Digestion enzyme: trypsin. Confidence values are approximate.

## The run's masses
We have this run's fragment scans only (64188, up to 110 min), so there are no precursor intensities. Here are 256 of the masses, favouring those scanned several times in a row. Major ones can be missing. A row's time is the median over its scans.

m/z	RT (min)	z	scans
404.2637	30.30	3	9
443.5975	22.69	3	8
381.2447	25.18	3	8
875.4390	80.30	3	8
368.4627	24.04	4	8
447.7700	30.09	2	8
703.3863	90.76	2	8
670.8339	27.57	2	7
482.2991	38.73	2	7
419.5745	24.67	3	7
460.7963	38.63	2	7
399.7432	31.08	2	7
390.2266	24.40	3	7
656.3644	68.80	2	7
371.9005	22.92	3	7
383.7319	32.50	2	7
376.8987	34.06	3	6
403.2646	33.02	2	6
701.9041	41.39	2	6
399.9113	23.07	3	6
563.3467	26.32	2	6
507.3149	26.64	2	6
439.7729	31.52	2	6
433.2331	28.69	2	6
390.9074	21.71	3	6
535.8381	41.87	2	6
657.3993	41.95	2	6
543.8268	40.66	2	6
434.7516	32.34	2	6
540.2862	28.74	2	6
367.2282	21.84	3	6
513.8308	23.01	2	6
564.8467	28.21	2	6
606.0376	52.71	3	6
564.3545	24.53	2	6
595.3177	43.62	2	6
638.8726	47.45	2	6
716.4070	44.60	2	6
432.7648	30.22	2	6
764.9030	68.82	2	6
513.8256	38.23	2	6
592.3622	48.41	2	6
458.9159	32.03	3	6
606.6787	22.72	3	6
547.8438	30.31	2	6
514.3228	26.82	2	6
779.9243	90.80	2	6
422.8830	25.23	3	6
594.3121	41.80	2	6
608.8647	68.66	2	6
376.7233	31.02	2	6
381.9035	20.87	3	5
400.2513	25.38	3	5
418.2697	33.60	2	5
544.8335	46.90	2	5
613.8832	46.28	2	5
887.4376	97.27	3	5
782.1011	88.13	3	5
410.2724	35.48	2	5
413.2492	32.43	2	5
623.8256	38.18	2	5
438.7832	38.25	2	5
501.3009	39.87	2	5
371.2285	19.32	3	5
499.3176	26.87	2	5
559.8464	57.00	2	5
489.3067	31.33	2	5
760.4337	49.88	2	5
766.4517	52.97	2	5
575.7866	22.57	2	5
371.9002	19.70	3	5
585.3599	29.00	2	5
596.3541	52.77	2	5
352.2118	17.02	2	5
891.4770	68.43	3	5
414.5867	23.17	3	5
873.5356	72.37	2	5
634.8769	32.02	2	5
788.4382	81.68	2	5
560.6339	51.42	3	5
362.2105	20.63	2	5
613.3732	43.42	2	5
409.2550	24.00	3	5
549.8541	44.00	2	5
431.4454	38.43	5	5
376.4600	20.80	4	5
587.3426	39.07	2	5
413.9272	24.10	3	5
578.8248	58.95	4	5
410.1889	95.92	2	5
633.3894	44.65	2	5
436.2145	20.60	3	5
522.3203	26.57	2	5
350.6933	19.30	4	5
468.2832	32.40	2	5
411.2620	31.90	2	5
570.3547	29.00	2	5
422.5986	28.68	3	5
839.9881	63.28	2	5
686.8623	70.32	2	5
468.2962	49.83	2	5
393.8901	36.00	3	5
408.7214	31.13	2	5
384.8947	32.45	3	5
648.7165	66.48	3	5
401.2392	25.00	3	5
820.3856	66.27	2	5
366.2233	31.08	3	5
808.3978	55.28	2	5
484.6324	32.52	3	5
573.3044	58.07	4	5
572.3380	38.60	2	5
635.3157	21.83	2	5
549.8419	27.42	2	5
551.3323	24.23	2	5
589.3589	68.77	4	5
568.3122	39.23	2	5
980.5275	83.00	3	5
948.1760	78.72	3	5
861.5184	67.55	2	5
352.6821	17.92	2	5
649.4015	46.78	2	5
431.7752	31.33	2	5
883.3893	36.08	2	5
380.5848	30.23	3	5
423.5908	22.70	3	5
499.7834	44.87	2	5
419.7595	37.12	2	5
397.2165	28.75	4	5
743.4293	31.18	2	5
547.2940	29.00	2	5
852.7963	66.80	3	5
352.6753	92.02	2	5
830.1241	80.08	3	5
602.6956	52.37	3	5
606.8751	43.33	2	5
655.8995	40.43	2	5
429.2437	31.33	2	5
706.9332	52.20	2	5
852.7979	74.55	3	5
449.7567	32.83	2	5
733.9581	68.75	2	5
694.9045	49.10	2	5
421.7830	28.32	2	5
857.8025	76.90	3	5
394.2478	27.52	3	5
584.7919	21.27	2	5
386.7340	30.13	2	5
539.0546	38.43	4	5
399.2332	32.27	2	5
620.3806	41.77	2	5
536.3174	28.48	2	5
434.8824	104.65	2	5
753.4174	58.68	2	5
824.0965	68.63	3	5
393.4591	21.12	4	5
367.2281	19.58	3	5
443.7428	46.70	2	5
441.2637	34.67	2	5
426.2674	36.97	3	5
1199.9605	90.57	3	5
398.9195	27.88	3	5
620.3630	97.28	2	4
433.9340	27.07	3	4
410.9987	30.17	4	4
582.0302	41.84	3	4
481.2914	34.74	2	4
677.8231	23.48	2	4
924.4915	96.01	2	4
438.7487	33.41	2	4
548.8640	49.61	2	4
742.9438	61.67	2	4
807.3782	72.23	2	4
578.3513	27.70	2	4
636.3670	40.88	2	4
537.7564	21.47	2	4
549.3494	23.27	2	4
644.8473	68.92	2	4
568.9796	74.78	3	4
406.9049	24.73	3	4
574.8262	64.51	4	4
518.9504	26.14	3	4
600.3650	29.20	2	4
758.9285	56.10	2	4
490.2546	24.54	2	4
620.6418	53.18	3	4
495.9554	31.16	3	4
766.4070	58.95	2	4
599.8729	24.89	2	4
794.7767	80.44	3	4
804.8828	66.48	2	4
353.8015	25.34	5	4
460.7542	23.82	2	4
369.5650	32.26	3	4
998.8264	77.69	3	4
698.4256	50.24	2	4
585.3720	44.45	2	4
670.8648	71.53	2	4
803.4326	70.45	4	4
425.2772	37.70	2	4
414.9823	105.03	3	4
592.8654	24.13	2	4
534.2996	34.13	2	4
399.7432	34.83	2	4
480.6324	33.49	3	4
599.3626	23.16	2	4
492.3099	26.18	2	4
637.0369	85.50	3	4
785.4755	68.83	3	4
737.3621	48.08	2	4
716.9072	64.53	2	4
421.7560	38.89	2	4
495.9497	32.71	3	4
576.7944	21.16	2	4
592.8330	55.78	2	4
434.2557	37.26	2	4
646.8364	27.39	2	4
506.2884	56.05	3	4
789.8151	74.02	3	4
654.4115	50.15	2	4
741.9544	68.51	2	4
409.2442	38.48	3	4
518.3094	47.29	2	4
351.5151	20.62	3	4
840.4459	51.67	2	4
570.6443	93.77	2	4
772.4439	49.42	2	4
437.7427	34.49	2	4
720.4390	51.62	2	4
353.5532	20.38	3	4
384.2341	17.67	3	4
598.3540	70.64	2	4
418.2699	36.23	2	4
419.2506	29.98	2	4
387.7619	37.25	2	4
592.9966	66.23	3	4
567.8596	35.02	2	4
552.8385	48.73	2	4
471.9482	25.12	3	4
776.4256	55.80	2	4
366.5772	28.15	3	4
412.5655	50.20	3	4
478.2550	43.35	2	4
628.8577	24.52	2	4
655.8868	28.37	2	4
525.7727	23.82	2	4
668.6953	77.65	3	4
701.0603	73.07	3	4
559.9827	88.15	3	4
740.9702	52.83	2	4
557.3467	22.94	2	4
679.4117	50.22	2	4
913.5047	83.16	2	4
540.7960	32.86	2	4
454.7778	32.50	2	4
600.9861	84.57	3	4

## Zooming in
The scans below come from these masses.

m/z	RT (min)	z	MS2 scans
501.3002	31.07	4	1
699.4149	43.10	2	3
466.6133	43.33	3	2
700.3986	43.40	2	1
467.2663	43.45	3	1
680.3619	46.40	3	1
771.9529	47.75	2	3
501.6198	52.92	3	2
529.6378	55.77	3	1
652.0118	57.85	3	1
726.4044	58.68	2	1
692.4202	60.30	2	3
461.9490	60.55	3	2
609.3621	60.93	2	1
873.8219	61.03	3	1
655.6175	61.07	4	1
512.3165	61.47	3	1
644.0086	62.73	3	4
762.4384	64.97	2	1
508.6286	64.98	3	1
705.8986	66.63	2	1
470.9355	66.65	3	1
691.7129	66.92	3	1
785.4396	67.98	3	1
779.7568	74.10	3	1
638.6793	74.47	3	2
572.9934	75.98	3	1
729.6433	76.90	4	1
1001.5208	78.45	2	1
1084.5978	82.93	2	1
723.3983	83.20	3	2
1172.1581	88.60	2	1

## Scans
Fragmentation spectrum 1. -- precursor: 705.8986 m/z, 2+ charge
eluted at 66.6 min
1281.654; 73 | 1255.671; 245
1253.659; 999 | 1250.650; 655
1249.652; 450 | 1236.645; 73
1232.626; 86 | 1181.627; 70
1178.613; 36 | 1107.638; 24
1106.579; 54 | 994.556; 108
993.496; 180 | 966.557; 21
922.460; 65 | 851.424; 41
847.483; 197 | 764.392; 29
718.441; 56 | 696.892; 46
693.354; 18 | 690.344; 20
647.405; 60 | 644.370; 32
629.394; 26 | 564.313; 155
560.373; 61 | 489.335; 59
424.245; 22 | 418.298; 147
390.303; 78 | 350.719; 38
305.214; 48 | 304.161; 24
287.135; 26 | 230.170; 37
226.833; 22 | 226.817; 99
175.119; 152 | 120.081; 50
Fragment annotation: 175.12 y1 +R | 304.16 y2 +E | 564.31 y4 +FI | 693.35 y5 +E | 764.39 y6 +A | 851.42 y7 +S | 922.46 y8 +A | 993.50 y9 +A | 418.30 b1 +(tmtpro)-L | 489.34 b2 +A | 560.37 b3 +A | 647.41 b4 +S | 718.44 b5 +A | 847.48 b6 +E | 994.56 b7 +F | 1107.64 b8 +I | 287.14 y2-NH3 | 629.39 b4-H2O | 390.30 a1 | 966.56 a7 | 696.89 p-H2O 2+ | 120.08 Imm-F | 305.21 intact tag
Top hit: (tmtpro)-LAASAEFIER - very strong, 99%

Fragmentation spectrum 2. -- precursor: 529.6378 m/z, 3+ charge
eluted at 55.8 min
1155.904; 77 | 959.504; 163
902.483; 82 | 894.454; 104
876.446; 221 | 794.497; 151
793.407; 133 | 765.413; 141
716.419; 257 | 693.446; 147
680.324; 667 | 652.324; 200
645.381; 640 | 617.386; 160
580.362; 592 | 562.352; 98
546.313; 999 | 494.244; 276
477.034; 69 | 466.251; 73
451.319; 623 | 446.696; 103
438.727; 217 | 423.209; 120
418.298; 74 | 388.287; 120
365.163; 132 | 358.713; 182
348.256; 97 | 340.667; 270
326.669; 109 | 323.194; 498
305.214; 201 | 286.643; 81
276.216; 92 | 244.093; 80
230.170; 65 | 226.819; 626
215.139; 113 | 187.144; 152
Fragment annotation: 451.32 y1 +K(tmtpro) | 580.36 y2 +E | 693.45 y3 +L | 794.50 y4 +T | 423.21 b3 +RHE | 494.24 b4 +A | 680.32 b5 +W | 340.67 b5 2+ | 793.41 b6 +I | 894.45 b7 +T | 562.35 y2-H2O | 876.45 b7-H2O | 438.73 b7-H2O 2+ | 466.25 a4 | 765.41 a6 | 305.21 intact tag
Top hit: RHEAWITLEK(tmtpro) - very strong, 99%

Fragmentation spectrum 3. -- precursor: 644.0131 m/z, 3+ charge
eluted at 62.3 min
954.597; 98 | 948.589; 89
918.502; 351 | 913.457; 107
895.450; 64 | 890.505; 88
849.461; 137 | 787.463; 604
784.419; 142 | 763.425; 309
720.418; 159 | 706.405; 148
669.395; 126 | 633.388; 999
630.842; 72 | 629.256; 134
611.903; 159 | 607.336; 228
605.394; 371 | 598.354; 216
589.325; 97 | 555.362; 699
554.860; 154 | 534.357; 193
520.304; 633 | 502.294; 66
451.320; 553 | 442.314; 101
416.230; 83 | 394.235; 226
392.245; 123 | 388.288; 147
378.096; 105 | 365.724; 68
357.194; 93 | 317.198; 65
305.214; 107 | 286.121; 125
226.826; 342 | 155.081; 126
Fragment annotation: 451.32 y1 +K(tmtpro) | 598.35 y2 +M(ox) | 669.40 y3 +A | 784.42 y4 +D | 913.46 y5 +E | 392.25 b1 +(tmtpro)-S | 520.30 b2 +Q | 633.39 b3 +L | 787.46 b5 +PG | 918.50 b6 +M | 534.36 y2-CH4SO | 720.42 y4-CH4SO | 849.46 y5-CH4SO | 895.45 y5-H2O | 502.29 b2-H2O | 605.39 a3 | 890.51 a6 | 155.08 internal-PG | 286.12 internal-PGM | 629.26 internal-PGMVED | 305.21 intact tag
Top hit: (tmtpro)-SQLPGMVEDAM(ox)K(tmtpro) - very strong, 99%

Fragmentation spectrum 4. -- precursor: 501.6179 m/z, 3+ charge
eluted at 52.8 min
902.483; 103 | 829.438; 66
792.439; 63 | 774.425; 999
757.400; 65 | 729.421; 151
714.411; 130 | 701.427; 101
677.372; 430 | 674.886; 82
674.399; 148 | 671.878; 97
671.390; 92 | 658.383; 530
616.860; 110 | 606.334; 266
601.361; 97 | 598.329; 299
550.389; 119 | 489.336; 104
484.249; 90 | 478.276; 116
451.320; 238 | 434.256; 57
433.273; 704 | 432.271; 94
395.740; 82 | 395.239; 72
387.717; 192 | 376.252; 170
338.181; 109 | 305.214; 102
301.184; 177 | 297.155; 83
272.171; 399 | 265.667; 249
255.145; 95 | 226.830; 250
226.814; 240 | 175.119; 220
Fragment annotation: 175.12 y1 +R | 478.28 y4 +FGV | 606.33 y5 +Q | 677.37 y6 +A | 774.43 y7 +P | 387.72 y7 2+ | 902.48 y9 +GA | 376.25 b1 +(tmtpro)-A | 433.27 b2 +G | 601.36 b4 +PA | 658.38 b5 +G | 729.42 b6 +A | 757.40 y7-NH3 | 701.43 a6 | 297.16 internal-PAQ | 305.21 intact tag
Top hit: (tmtpro)-AGPAGAPAQFGVR - very strong, 99%

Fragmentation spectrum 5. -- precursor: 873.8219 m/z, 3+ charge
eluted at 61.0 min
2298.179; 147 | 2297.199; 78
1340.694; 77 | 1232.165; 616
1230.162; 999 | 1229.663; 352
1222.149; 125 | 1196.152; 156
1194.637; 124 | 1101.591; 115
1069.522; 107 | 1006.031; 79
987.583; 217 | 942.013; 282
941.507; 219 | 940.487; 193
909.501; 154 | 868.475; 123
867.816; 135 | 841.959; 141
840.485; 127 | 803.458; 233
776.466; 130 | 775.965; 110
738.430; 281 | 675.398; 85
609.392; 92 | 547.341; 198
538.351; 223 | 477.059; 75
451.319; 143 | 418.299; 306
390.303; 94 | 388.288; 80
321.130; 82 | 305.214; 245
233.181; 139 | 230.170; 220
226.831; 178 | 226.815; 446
Fragment annotation: 451.32 y1 +K(tmtpro) | 538.35 y2 +S | 609.39 y3 +A | 738.43 y4 +E | 940.49 y6 +SD | 1069.52 y7 +E | 1101.59 y14 2+ | 418.30 b1 +(tmtpro)-L | 547.34 b2 +E | 675.40 b3 +Q | 803.46 b4 +Q | 987.58 b6 +AL | 775.97 b8 2+ +MK(tmtpro) | 840.49 b9 2+ +E | 941.51 b11 2+ +SD | 1006.03 b12 2+ +E | 390.30 a1 | 867.82 p-H2O 3+ | 305.21 intact tag | 776.47 b8 2+ M+1 | 942.01 b11 2+ M+1
Top hit: (tmtpro)-LEQQALMK(tmtpro)ESDEASK(tmtpro) - very strong, 99%

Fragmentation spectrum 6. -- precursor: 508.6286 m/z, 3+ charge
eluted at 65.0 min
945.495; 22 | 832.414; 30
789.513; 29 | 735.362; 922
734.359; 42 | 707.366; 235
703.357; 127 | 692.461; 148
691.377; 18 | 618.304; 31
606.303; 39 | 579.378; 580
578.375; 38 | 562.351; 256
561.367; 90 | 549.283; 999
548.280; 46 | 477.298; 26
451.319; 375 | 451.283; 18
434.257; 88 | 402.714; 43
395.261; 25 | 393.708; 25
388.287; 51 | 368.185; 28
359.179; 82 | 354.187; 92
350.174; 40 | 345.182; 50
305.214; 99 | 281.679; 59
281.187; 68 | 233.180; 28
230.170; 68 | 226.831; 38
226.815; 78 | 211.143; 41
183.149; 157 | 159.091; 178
Fragment annotation: 451.32 y1 +K(tmtpro) | 579.38 y2 +Q | 692.46 y3 +I | 789.51 y4 +P | 395.26 y4 2+ | 434.26 b1 +(tmtpro)-E | 549.28 b2 +D | 735.36 b3 +W | 832.41 b4 +P | 945.50 b5 +I | 561.37 y2-H2O | 562.35 y2-NH3 | 281.68 y2-NH3 2+ | 707.37 a3 | 183.15 internal-PI-CO | 211.14 internal-PI | 159.09 Imm-W | 305.21 intact tag
Top hit: (tmtpro)-EDWPIQK(tmtpro) - very strong, 99%

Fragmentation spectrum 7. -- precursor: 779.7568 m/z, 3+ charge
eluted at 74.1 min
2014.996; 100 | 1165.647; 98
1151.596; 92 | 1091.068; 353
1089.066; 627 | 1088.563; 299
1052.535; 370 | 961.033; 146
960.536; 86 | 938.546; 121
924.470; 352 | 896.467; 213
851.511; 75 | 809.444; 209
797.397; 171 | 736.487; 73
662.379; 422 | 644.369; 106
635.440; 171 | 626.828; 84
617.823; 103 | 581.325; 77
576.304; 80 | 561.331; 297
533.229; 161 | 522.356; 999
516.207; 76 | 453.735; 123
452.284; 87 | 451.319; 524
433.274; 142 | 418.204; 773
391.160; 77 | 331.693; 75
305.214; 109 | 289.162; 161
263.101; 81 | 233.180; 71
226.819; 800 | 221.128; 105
Fragment annotation: 451.32 y1 +K(tmtpro) | 522.36 y2 +A | 635.44 y3 +I | 736.49 y4 +T | 851.51 y5 +D | 938.55 y6 +S | 433.27 b1 +(tmtpro)-Q | 561.33 b3 +GA | 662.38 b4 +T | 809.44 b5 +F | 924.47 b6 +D | 1052.54 b7 +Q | 1151.60 b8 +V | 644.37 b4-H2O | 263.10 internal-FD | 391.16 internal-FDQ | 305.21 intact tag
Top hit: (tmtpro)-QGATFDQVTFSDTIAK(tmtpro) - very strong, 99%
Likely also present: (tmtpro)-FESEVYILSK(tmtpro)DEGGR (3+, m/z 779.76): 289.16 y3 | 418.20 y4 | 533.23 y5 | 581.33 b2 | 797.40 b4 | 896.47 b5 | 1165.65 y8

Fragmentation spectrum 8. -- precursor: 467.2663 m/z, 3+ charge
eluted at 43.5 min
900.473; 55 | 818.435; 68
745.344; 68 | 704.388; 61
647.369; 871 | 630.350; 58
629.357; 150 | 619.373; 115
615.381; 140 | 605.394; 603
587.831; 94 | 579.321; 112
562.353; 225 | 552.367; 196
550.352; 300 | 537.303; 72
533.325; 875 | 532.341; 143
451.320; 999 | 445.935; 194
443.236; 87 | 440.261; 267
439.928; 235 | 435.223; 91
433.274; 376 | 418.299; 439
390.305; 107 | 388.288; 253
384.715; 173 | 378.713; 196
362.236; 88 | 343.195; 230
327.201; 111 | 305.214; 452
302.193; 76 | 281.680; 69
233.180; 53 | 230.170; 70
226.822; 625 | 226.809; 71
Fragment annotation: 451.32 y1 +K(tmtpro) | 362.24 b1 +(tmtpro)-G | 433.27 b2 +A | 532.34 b3 +V | 647.37 b4 +D | 704.39 b5 +G | 818.44 b6 +N | 629.36 b4-H2O | 619.37 a4 | 305.21 intact tag
Top hit: (tmtpro)-GAVDGNMK(tmtpro) - very strong, 99%

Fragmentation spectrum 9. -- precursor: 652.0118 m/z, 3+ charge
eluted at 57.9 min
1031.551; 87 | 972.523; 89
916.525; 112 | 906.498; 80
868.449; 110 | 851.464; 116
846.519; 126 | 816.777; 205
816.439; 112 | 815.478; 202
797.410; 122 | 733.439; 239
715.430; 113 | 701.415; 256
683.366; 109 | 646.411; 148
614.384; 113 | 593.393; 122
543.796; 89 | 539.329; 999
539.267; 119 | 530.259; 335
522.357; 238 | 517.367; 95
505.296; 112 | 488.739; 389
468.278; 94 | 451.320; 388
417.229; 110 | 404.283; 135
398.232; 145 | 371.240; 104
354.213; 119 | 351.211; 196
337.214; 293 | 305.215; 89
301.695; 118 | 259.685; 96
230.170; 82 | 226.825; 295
Fragment annotation: 451.32 y1 +K(tmtpro) | 614.38 y2 +Y | 543.80 y6 2+ | 468.28 b1 +(tmtpro)-Y | 683.37 b3 +SQ | 797.41 b4 +N | 868.45 b5 +A | 305.22 intact tag
Top hit: (tmtpro)-YSQNAPLDM(ox)YK(tmtpro) - strong, 90%

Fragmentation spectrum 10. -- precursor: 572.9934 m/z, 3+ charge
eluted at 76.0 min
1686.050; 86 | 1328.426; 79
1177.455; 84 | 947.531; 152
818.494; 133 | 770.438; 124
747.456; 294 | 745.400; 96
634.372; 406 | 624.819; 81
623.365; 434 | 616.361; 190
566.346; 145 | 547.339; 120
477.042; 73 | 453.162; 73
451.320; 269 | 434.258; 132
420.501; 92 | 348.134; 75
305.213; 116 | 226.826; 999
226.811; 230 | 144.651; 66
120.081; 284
Fragment annotation: 451.32 y1 +K(tmtpro) | 566.35 y2 +D | 623.37 y3 +G | 770.44 y4 +F | 434.26 b1 +(tmtpro)-E | 547.34 b2 +I | 634.37 b3 +S | 747.46 b4 +L | 818.49 b5 +A | 947.53 b6 +E | 616.36 b3-H2O | 120.08 Imm-F | 305.21 intact tag
Top hit: (tmtpro)-EISLAEFGDK(tmtpro) - very strong, 99%

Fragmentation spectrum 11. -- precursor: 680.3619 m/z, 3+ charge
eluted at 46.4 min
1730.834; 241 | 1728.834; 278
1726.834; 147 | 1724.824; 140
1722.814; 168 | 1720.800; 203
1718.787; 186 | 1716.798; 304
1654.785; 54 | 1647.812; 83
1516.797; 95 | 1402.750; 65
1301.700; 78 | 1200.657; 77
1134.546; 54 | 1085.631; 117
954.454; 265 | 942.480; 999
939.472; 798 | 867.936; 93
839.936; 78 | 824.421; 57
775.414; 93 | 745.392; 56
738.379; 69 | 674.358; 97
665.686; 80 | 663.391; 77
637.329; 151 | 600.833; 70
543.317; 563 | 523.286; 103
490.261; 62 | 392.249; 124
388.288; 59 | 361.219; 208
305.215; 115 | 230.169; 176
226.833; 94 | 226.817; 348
Fragment annotation: 361.22 y3 +SVR | 490.26 y4 +E | 1085.63 y6 +YK(tmtpro) | 543.32 y6 2+ | 1200.66 y7 +D | 600.83 y7 2+ | 1301.70 y8 +T | 1402.75 y9 +T | 1516.80 y10 +N | 1647.81 y11 +M | 824.42 y11 2+ | 392.25 b1 +(tmtpro)-S | 523.29 b2 +M | 637.33 b3 +N | 738.38 b4 +T | 954.45 b6 +TD | 775.41 b8 2+ +YK(tmtpro) | 839.94 b9 2+ +E | 674.36 p-H2O 3+ | 305.22 intact tag
Top hit: (tmtpro)-SMNTTDYK(tmtpro)ESVR - very strong, 99%

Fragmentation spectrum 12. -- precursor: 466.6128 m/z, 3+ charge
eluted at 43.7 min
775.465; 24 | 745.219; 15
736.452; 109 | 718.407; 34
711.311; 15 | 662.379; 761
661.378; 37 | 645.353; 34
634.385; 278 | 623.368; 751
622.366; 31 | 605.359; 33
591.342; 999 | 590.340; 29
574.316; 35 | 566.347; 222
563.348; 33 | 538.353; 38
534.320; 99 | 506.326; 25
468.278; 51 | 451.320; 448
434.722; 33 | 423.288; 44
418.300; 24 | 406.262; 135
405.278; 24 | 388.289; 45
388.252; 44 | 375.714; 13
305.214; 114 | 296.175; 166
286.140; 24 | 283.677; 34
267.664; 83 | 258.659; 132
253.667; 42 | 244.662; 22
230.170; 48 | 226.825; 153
Fragment annotation: 451.32 y1 +K(tmtpro) | 566.35 y2 +D | 283.68 y2 2+ | 623.37 y3 +G | 736.45 y4 +L | 406.26 b1 +(tmtpro)-T | 534.32 b2 +Q | 591.34 b3 +G | 662.38 b4 +A | 775.47 b5 +L | 605.36 y3-H2O | 574.32 b3-NH3 | 645.35 b4-NH3 | 506.33 a2 | 563.35 a3 | 634.39 a4 | 286.14 internal-LGD | 305.21 intact tag
Top hit: (tmtpro)-TQGALGDK(tmtpro) - very strong, 99%

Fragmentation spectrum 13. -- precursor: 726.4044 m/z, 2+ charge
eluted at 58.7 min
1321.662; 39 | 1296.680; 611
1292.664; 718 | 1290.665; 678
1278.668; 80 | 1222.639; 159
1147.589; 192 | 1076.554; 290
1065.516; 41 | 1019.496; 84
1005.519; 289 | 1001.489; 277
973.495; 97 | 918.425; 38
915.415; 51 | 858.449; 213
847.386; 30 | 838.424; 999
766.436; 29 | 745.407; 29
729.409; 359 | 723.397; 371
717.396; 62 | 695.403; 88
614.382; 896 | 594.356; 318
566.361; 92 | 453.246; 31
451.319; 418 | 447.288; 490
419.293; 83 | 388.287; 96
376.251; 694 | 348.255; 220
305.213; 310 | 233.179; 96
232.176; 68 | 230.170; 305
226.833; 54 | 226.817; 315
Fragment annotation: 451.32 y1 +K(tmtpro) | 614.38 y2 +Y | 729.41 y3 +D | 858.45 y4 +E | 1005.52 y5 +F | 1076.55 y6 +A | 376.25 b1 +(tmtpro)-A | 447.29 b2 +A | 594.36 b3 +F | 723.40 b4 +E | 838.42 b5 +D | 1001.49 b6 +Y | 348.26 a1 | 419.29 a2 | 566.36 a3 | 695.40 a4 | 973.50 a6 | 717.40 p-H2O 2+ | 305.21 intact tag
Top hit: (tmtpro)-AAFEDYK(tmtpro) - very strong, 99%

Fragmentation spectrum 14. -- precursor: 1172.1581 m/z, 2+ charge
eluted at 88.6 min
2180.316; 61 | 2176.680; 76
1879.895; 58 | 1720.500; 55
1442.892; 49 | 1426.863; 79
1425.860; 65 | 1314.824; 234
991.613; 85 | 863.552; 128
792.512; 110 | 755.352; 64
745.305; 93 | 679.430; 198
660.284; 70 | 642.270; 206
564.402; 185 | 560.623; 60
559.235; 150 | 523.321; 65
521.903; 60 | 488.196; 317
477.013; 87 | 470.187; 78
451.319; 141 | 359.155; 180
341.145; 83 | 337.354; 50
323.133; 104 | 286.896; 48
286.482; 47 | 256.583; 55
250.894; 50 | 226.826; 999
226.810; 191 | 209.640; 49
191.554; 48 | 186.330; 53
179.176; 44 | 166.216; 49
Fragment annotation: 451.32 y1 +K(tmtpro) | 564.40 y2 +L | 679.43 y3 +D | 792.51 y4 +I | 863.55 y5 +A | 991.61 y6 +Q | 1314.82 y9 +PLL | 1442.89 y10 +Q | 359.16 b3 +(ac)-STQ | 488.20 b4 +E | 559.24 b5 +A | 660.28 b6 +T | 1425.86 y10-NH3 | 341.15 b3-H2O | 470.19 b4-H2O | 642.27 b6-H2O | 755.35 b7-H2O | 523.32 internal-PLLQA | 1426.86 y10-NH3 M+1
Top hit: (ac)-STQEATLQQPLLQAIDLK(tmtpro) - very strong, 99%

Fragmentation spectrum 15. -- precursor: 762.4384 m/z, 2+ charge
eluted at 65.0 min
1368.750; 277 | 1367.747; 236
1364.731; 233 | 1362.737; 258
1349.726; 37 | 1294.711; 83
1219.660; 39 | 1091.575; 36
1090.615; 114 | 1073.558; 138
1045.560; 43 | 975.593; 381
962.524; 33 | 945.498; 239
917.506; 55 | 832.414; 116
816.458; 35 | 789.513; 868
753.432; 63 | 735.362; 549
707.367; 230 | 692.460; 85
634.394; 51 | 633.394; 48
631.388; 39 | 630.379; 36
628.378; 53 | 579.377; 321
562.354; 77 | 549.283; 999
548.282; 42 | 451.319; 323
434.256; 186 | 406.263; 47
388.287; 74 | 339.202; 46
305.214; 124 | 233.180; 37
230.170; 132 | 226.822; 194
The same neutral mass as scan 6, in a different charge state and at about the same time. The peaks in common include scan 6's b2, b3, b4, b5, y1, y2, y3 and y4.
Fragment annotation: 451.32 y1 +K(tmtpro) | 579.38 y2 +Q | 692.46 y3 +I | 789.51 y4 +P | 975.59 y5 +W | 1090.62 y6 +D | 434.26 b1 +(tmtpro)-E | 549.28 b2 +D | 735.36 b3 +W | 832.41 b4 +P | 945.50 b5 +I | 1073.56 b6 +Q | 562.35 y2-NH3 | 406.26 a1 | 707.37 a3 | 917.51 a5 | 1045.56 a6 | 753.43 p-H2O 2+ | 339.20 internal-PIQ | 305.21 intact tag
Top hit: (tmtpro)-EDWPIQK(tmtpro) - very strong, 99%

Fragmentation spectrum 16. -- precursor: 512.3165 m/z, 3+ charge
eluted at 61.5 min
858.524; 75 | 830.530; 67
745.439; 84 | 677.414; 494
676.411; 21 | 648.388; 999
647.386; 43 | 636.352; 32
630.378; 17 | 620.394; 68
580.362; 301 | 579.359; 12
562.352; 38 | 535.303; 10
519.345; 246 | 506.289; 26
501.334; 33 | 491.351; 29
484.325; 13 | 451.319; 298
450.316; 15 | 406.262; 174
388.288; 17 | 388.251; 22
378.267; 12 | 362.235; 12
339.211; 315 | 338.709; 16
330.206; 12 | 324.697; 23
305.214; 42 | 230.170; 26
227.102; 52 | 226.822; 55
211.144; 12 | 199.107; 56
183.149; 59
Fragment annotation: 451.32 y1 +K(tmtpro) | 580.36 y2 +E | 677.41 y3 +P | 339.21 y3 2+ | 406.26 b1 +(tmtpro)-T | 519.35 b2 +I | 648.39 b3 +E | 745.44 b4 +P | 858.52 b5 +L | 562.35 y2-H2O | 330.21 y3-H2O 2+ | 501.33 b2-H2O | 630.38 b3-H2O | 378.27 a1 | 491.35 a2 | 620.39 a3 | 830.53 a5 | 183.15 internal-PL-CO | 199.11 internal-EP-CO | 211.14 internal-PL | 227.10 internal-EP | 305.21 intact tag
Top hit: (tmtpro)-TIEPLPEK(tmtpro) - very strong, 99%

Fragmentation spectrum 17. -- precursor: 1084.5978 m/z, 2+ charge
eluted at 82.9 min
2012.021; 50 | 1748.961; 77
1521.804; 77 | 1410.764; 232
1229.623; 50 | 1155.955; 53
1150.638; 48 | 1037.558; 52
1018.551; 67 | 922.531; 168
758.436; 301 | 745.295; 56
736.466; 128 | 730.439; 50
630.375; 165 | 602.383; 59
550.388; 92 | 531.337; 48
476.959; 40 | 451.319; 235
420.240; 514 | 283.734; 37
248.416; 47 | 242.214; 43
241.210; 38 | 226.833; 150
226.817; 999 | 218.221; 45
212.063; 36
Fragment annotation: 451.32 y1 +K(tmtpro) | 550.39 y2 +V | 736.47 y3 +W | 922.53 y5 +GE | 1037.56 y6 +D | 1150.64 y7 +I | 1410.76 y9 +PY | 1748.96 y12 +PIQ | 420.24 b1 +(tmtpro)-D | 630.38 b3 +PI | 758.44 b4 +Q | 1018.55 b6 +PY | 602.38 a3 | 730.44 a4
Top hit: (tmtpro)-DPIQPYIDGEWVK(tmtpro) - very strong, 99%

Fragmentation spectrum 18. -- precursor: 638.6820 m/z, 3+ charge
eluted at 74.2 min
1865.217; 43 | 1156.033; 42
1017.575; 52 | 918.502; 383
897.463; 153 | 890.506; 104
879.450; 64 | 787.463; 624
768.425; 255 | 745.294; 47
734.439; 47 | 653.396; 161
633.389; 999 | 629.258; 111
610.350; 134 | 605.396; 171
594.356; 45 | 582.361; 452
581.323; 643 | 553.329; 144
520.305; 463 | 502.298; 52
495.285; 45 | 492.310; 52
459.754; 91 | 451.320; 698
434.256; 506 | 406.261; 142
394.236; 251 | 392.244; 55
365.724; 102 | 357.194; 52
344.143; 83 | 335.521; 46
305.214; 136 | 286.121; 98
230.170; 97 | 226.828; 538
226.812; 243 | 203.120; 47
Relative to scan 3, the neutral mass is about 15.99 Da lighter. Shared peaks include scan 3's b1, b2, b3, b5, b6 and y1. Moved by the same mass: scan 3's y2 to 582.36, y3 to 653.40, y4 to 768.43, y5 to 897.46.
Fragment annotation: 451.32 y1 +K(tmtpro) | 582.36 y2 +M | 653.40 y3 +A | 768.43 y4 +D | 897.46 y5 +E | 392.24 b1 +(tmtpro)-S | 520.31 b2 +Q | 633.39 b3 +L | 787.46 b5 +PG | 918.50 b6 +M | 1017.58 b7 +V | 879.45 y5-H2O | 502.30 b2-H2O | 492.31 a2 | 605.40 a3 | 890.51 a6 | 286.12 internal-PGM | 344.14 internal-VED | 629.26 internal-PGMVED | 305.21 intact tag
Top hit: (tmtpro)-SQLPGMVEDAMK(tmtpro) - very strong, 99%

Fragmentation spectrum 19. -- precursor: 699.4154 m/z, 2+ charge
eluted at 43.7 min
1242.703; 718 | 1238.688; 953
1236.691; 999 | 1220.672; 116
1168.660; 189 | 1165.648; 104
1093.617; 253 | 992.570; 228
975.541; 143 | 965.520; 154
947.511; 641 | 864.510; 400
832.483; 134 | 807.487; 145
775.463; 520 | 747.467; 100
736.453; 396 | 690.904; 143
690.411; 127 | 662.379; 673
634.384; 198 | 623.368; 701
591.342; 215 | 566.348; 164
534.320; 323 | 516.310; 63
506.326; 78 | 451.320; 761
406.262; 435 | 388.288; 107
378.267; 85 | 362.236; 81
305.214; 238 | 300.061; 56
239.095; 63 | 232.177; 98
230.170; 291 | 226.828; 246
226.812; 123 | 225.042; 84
Same neutral mass as scan 12, at another charge and at about the same time. The peaks in common include that scan's b2, b3, b4, b5, y1, y2, y3 and y4.
Fragment annotation: 451.32 y1 +K(tmtpro) | 566.35 y2 +D | 623.37 y3 +G | 736.45 y4 +L | 807.49 y5 +A | 864.51 y6 +G | 992.57 y7 +Q | 406.26 b1 +(tmtpro)-T | 534.32 b2 +Q | 591.34 b3 +G | 662.38 b4 +A | 775.46 b5 +L | 832.48 b6 +G | 947.51 b7 +D | 975.54 y7-NH3 | 516.31 b2-H2O | 378.27 a1 | 506.33 a2 | 634.38 a4 | 747.47 a5 | 690.41 p-H2O 2+ | 690.90 p-NH3 2+ | 305.21 intact tag
Top hit: (tmtpro)-TQGALGDK(tmtpro) - very strong, 99%

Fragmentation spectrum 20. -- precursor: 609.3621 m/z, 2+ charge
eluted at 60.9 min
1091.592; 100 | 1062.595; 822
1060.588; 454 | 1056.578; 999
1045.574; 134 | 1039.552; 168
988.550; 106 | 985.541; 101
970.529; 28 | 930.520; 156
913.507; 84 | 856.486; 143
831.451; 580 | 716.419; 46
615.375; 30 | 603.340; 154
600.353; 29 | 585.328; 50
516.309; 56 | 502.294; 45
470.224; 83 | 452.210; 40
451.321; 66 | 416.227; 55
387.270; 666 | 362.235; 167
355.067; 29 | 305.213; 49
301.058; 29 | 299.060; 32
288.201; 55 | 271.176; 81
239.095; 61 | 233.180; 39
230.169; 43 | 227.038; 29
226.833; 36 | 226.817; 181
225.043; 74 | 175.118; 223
Fragment annotation: 175.12 y1 +R | 288.20 y2 +L | 387.27 y3 +V | 502.29 y4 +D | 615.38 y5 +L | 856.49 y8 +PGS | 362.24 b1 +(tmtpro)-G | 516.31 b3 +PG | 603.34 b4 +S | 716.42 b5 +L | 831.45 b6 +D | 930.52 b7 +V | 271.18 y2-NH3 | 585.33 b4-H2O | 600.35 p-H2O 2+ | 470.22 internal-PGSLD | 305.21 intact tag
Top hit: (tmtpro)-GPGSLDVLR - very strong, 99%

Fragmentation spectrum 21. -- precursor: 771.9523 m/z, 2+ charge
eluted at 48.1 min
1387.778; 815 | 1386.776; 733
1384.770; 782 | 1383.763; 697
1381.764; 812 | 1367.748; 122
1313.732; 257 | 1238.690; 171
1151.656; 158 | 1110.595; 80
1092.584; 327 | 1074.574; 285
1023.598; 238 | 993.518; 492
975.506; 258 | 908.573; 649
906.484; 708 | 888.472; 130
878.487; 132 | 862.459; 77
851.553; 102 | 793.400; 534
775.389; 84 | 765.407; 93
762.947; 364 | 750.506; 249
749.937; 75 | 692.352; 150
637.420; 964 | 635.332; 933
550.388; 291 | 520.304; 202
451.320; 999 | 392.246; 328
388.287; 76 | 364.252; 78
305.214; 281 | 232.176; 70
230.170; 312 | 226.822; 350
Fragment annotation: 451.32 y1 +K(tmtpro) | 550.39 y2 +V | 637.42 y3 +S | 750.51 y4 +I | 851.55 y5 +T | 908.57 y6 +G | 1023.60 y7 +D | 1151.66 y8 +Q | 392.25 b1 +(tmtpro)-S | 520.30 b2 +Q | 635.33 b3 +D | 692.35 b4 +G | 793.40 b5 +T | 906.48 b6 +I | 993.52 b7 +S | 1092.58 b8 +V | 775.39 b5-H2O | 888.47 b6-H2O | 975.51 b7-H2O | 1074.57 b8-H2O | 364.25 a1 | 765.41 a5 | 878.49 a6 | 762.95 p-H2O 2+ | 305.21 intact tag
Top hit: (tmtpro)-SQDGTISVK(tmtpro) - very strong, 99%

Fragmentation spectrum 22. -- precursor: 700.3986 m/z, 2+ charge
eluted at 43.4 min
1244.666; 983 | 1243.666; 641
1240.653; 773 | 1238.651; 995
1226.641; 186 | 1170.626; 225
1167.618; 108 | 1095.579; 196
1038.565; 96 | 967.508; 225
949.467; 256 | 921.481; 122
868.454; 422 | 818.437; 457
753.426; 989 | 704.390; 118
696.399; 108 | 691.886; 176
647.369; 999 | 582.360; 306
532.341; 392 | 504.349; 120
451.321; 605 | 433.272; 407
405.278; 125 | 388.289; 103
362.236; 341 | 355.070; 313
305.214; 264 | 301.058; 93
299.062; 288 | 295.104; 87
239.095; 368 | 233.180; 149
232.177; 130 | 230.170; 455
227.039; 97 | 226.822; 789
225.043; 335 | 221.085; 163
Same neutral mass as scan 8, at another charge and at about the same time. Shared peaks include scan 8's b1, b2, b3, b4, b5, b6 and y1.
Fragment annotation: 451.32 y1 +K(tmtpro) | 582.36 y2 +M | 696.40 y3 +N | 753.43 y4 +G | 868.45 y5 +D | 967.51 y6 +V | 1038.57 y7 +A | 362.24 b1 +(tmtpro)-G | 433.27 b2 +A | 532.34 b3 +V | 647.37 b4 +D | 704.39 b5 +G | 818.44 b6 +N | 949.47 b7 +M | 405.28 a2 | 504.35 a3 | 921.48 a7 | 691.89 p-NH3 2+ | 305.21 intact tag
Top hit: (tmtpro)-GAVDGNMK(tmtpro) - very strong, 99%

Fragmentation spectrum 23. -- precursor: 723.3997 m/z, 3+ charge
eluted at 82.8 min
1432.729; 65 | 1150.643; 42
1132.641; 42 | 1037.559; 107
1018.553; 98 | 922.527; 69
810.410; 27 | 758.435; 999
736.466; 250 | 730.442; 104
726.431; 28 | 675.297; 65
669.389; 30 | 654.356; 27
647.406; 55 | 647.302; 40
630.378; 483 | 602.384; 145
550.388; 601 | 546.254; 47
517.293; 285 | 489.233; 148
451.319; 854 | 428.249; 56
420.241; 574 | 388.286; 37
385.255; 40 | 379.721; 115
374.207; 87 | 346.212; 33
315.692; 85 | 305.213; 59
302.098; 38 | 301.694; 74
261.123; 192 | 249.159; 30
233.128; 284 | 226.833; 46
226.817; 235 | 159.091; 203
The same neutral mass as scan 17, in a different charge state and at about the same time. Recurring here: that scan's b4, b6, y1, y2, y3, y5, y6 and y7.
Fragment annotation: 451.32 y1 +K(tmtpro) | 550.39 y2 +V | 736.47 y3 +W | 922.53 y5 +GE | 1037.56 y6 +D | 1150.64 y7 +I | 420.24 b1 +(tmtpro)-D | 517.29 b2 +P | 630.38 b3 +I | 758.44 b4 +Q | 1018.55 b6 +PY | 1432.73 b10 | 1132.64 y7-H2O | 602.38 a3 | 730.44 a4 | 233.13 internal-PY-CO | 261.12 internal-PY | 302.10 internal-DGE | 374.21 internal-PYI | 489.23 internal-PYID | 546.25 internal-PYIDG | 675.30 internal-PYIDGE | 159.09 Imm-W | 305.21 intact tag
Top hit: (tmtpro)-DPIQPYIDGEWVK(tmtpro) - very strong, 99%

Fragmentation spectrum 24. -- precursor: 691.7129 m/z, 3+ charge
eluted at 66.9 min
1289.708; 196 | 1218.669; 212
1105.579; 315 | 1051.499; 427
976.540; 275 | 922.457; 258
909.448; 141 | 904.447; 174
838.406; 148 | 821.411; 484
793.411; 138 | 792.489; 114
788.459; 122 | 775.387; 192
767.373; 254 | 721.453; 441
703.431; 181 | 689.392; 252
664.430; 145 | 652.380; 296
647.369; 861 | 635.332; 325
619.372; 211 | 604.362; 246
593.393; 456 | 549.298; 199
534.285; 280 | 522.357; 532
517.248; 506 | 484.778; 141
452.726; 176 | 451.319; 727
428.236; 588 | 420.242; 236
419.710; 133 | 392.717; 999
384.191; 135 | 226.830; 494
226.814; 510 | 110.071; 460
Fragment annotation: 689.39 y6 | 788.46 y7 +V | 976.54 y9 +ST | 1105.58 y10 +E | 1218.67 y11 +I | 1289.71 y12 +A | 420.24 b1 +(tmtpro)-D | 534.29 b3 +GG | 647.37 b4 +I | 392.72 b5 2+ +H | 428.24 b6 2+ +A | 484.78 b7 2+ +I | 549.30 b8 2+ +E | 619.37 a4 | 110.07 Imm-H
Top hit: (tmtpro)-DGGIHAIESTVLVTSNR - very strong, 99%

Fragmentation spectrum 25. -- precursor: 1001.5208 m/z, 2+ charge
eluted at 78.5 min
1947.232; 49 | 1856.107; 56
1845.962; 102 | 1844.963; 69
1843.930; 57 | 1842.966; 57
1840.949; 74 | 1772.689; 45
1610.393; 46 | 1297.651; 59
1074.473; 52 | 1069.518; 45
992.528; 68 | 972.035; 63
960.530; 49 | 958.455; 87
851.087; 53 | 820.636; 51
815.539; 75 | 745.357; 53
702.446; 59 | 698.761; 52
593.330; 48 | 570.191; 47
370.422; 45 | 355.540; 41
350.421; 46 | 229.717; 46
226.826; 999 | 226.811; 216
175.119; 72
Fragment annotation: no ion series assigned
Top hit: unidentified

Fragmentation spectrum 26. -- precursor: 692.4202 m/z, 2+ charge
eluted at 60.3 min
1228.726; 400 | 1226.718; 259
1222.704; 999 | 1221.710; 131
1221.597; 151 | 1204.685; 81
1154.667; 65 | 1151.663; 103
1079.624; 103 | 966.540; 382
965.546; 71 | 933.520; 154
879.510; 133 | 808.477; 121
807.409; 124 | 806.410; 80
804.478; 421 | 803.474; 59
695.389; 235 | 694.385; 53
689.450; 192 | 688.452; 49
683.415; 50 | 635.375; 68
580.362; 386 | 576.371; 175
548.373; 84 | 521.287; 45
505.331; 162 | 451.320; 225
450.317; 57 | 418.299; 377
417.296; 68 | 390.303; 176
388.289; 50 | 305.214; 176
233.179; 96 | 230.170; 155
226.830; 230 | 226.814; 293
Fragment annotation: 451.32 y1 +K(tmtpro) | 580.36 y2 +E | 695.39 y3 +D | 808.48 y4 +L | 879.51 y5 +A | 966.54 y6 +S | 418.30 b1 +(tmtpro)-I | 505.33 b2 +S | 576.37 b3 +A | 689.45 b4 +L | 804.48 b5 +D | 933.52 b6 +E | 390.30 a1 | 548.37 a3 | 683.42 p-H2O 2+ | 305.21 intact tag
Top hit: (tmtpro)-ISALDEK(tmtpro) - very strong, 99%

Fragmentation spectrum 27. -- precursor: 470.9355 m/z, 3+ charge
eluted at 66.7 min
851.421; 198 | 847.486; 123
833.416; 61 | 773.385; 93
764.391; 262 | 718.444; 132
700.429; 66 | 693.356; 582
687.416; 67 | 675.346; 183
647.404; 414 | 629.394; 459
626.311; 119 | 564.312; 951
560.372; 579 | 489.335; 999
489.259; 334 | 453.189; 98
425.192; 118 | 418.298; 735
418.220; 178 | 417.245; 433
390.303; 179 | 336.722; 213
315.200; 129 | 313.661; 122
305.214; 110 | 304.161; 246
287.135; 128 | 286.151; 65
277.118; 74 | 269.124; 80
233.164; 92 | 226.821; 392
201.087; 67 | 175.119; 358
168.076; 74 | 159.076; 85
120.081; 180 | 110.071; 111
The same neutral mass as scan 1, at another charge and at about the same time. The peaks in common include scan 1's b5, b6, y1, y2, y4, y5, y6 and y7.
Fragment annotation: 175.12 y1 +R | 304.16 y2 +E | 417.25 y3 +I | 564.31 y4 +F | 693.36 y5 +E | 764.39 y6 +A | 851.42 y7 +S | 418.30 b1 +(tmtpro)-L | 489.34 b2 +A | 560.37 b3 +A | 647.40 b4 +S | 718.44 b5 +A | 847.49 b6 +E | 286.15 y2-H2O | 287.14 y2-NH3 | 675.35 y5-H2O | 833.42 y7-H2O | 629.39 b4-H2O | 700.43 b5-H2O | 390.30 a1 | 159.08 internal-AS | 201.09 internal-AE | 277.12 internal-EF | 120.08 Imm-F | 305.21 intact tag
Top hit: (tmtpro)-LAASAEFIER - very strong, 99%

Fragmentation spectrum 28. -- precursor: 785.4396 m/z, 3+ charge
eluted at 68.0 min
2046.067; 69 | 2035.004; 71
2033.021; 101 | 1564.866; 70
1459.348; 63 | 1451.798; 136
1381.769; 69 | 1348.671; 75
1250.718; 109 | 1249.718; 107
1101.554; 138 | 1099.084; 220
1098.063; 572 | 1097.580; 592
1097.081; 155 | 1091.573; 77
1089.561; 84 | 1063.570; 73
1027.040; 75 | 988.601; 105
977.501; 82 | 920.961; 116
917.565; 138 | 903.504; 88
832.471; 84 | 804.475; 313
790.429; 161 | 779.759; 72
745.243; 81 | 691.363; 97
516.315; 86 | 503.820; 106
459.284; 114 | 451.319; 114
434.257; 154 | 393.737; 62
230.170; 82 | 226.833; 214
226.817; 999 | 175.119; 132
Fragment annotation: 175.12 y1 +R | 503.82 y6 2+ | 1249.72 y9 +GAD | 1451.80 y11 +AM | 1564.87 y12 +L | 832.47 y13 2+ +V | 434.26 b1 +(tmtpro)-E | 691.36 b3 +QE | 790.43 b4 +V | 903.50 b5 +L | 1348.67 b10 | 779.76 p-NH3 3+ | 1250.72 y9 M+1
Top hit: (tmtpro)-EQEVLAMGADK(tmtpro)VVNSR - strong, 90%

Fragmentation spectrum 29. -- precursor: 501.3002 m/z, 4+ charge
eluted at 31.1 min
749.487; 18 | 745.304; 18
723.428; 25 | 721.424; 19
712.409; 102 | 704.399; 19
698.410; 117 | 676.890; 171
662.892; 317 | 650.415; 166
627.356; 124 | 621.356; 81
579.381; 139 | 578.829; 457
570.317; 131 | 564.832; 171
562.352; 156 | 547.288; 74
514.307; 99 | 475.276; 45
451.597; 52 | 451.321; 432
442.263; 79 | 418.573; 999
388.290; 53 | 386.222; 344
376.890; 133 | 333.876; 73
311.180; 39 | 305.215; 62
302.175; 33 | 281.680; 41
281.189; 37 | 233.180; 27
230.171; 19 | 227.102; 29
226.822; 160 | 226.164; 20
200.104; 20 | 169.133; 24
Fragment annotation: 451.32 y1 +K(tmtpro) | 226.16 y1 2+ | 579.38 y2 +Q | 650.42 y3 +A | 749.49 y4 +V | 514.31 b7 2+ | 578.83 b8 2+ +E | 386.22 b8 3+ | 627.36 b9 2+ +P | 418.57 b9 3+ | 676.89 b10 2+ +V | 451.60 b10 3+ | 712.41 b11 2+ +A | 475.28 b11 3+ | 562.35 y2-NH3 | 281.68 y2-NH3 2+ | 570.32 b8-NH3 2+ | 200.10 internal-QA | 227.10 internal-EP | 311.18 internal-GRP | 305.22 intact tag
Top hit: (tmtpro)-RGRPGQAEPVAQK(tmtpro) - very strong, 99%

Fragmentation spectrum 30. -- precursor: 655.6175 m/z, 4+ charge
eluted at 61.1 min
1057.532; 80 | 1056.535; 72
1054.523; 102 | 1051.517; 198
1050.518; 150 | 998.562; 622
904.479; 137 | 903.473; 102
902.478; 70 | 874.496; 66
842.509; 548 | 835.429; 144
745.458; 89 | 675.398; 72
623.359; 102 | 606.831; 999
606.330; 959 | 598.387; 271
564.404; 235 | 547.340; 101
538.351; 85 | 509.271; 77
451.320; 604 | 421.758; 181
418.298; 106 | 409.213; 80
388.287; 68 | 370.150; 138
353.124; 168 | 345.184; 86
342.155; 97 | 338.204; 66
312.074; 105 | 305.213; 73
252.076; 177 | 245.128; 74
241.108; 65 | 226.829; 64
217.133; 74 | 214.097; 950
Same neutral mass as scan 5, at another charge and at about the same time. The peaks in common include scan 5's b1, b2, b3, y1 and y2.
Fragment annotation: 451.32 y1 +K(tmtpro) | 538.35 y2 +S | 606.33 y11 3+ | 418.30 b1 +(tmtpro)-L | 547.34 b2 +E | 675.40 b3 +Q | 874.50 b5 +QA | 1051.52 y7-H2O | 305.21 intact tag
Top hit: (tmtpro)-LEQQALMK(tmtpro)ESDEASK(tmtpro) - very strong, 99%

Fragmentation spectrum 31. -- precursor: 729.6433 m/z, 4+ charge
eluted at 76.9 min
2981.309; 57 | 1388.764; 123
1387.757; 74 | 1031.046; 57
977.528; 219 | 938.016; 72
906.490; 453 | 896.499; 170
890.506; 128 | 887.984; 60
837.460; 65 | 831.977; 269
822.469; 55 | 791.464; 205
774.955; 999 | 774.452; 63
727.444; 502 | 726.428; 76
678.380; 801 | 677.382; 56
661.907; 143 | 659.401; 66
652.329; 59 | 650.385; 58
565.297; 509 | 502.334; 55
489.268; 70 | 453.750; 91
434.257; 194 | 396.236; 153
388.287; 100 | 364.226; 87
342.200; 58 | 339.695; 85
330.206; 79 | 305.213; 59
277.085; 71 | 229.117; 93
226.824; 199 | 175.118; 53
Fragment annotation: 175.12 y1 +R | 502.33 y4 +LTI | 727.44 y6 +PQ | 364.23 y6 2+ | 890.51 y7 +Y | 661.91 y8 2+ +K(tmtpro) | 726.43 y9 2+ +E | 774.96 y10 2+ +P | 831.98 y11 2+ +N | 896.50 y12 2+ +E | 434.26 b1 +(tmtpro)-E | 565.30 b2 +M | 678.38 b3 +L | 791.46 b4 +L | 906.49 b5 +D | 977.53 b6 +A | 887.98 y12-NH3 2+ | 650.39 a3 | 229.12 internal-LD | 277.09 internal-M(ox)E | 342.20 internal-LLD | 659.40 internal-PEK(tmtpro) | 822.47 internal-PEK(tmtpro)Y | 305.21 intact tag
Top hit: (tmtpro)-EMLLDAM(ox)ENPEK(tmtpro)YPQLTIR - very strong, 99%

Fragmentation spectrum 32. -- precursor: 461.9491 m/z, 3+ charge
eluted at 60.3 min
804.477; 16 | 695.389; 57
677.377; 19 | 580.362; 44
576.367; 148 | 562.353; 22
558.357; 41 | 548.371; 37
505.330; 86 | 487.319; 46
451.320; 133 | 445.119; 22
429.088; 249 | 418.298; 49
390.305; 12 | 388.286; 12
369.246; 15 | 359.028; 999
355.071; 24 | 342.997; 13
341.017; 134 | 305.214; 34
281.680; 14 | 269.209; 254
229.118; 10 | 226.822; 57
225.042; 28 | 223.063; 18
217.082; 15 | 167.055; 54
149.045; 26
Same neutral mass as scan 26, at another charge and at about the same time. Shared peaks include that scan's b1, b2, b3, b5, y1, y2 and y3.
Fragment annotation: 451.32 y1 +K(tmtpro) | 580.36 y2 +E | 695.39 y3 +D | 418.30 b1 +(tmtpro)-I | 505.33 b2 +S | 576.37 b3 +A | 804.48 b5 +LD | 562.35 y2-H2O | 281.68 y2-H2O 2+ | 677.38 y3-H2O | 487.32 b2-H2O | 558.36 b3-H2O | 390.31 a1 | 548.37 a3 | 305.21 intact tag
Top hit: (tmtpro)-ISALDEK(tmtpro) - very strong, 99%

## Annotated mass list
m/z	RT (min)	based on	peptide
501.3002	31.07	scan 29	(tmtpro)-RGRPGQAEPVAQK(tmtpro)
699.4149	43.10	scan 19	(tmtpro)-TQGALGDK(tmtpro)
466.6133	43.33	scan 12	(tmtpro)-TQGALGDK(tmtpro)
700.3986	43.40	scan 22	(tmtpro)-GAVDGNMK(tmtpro)
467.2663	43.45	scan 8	(tmtpro)-GAVDGNMK(tmtpro)
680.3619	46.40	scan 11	(tmtpro)-SMNTTDYK(tmtpro)ESVR
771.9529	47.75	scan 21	(tmtpro)-SQDGTISVK(tmtpro)
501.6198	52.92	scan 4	(tmtpro)-AGPAGAPAQFGVR
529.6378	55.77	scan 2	RHEAWITLEK(tmtpro)
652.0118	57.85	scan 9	(tmtpro)-YSQNAPLDM(ox)YK(tmtpro)
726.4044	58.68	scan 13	(tmtpro)-AAFEDYK(tmtpro)
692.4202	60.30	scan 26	(tmtpro)-ISALDEK(tmtpro)
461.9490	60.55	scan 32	(tmtpro)-ISALDEK(tmtpro)
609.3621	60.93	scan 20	(tmtpro)-GPGSLDVLR
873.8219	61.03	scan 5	(tmtpro)-LEQQALMK(tmtpro)ESDEASK(tmtpro)
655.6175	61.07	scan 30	(tmtpro)-LEQQALMK(tmtpro)ESDEASK(tmtpro)
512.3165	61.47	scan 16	(tmtpro)-TIEPLPEK(tmtpro)
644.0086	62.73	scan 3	(tmtpro)-SQLPGMVEDAM(ox)K(tmtpro)
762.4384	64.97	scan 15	(tmtpro)-EDWPIQK(tmtpro)
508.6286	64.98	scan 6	(tmtpro)-EDWPIQK(tmtpro)
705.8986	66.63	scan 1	(tmtpro)-LAASAEFIER
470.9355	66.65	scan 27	(tmtpro)-LAASAEFIER
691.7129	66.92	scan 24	(tmtpro)-DGGIHAIESTVLVTSNR
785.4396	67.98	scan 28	(tmtpro)-EQEVLAMGADK(tmtpro)VVNSR
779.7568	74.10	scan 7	(tmtpro)-QGATFDQVTFSDTIAK(tmtpro)
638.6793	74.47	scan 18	(tmtpro)-SQLPGMVEDAMK(tmtpro)
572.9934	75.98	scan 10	(tmtpro)-EISLAEFGDK(tmtpro)
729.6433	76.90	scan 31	(tmtpro)-EMLLDAM(ox)ENPEK(tmtpro)YPQLTIR
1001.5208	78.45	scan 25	unlabelled
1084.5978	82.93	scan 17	(tmtpro)-DPIQPYIDGEWVK(tmtpro)
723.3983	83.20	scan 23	(tmtpro)-DPIQPYIDGEWVK(tmtpro)
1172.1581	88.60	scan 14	(ac)-STQEATLQQPLLQAIDLK(tmtpro)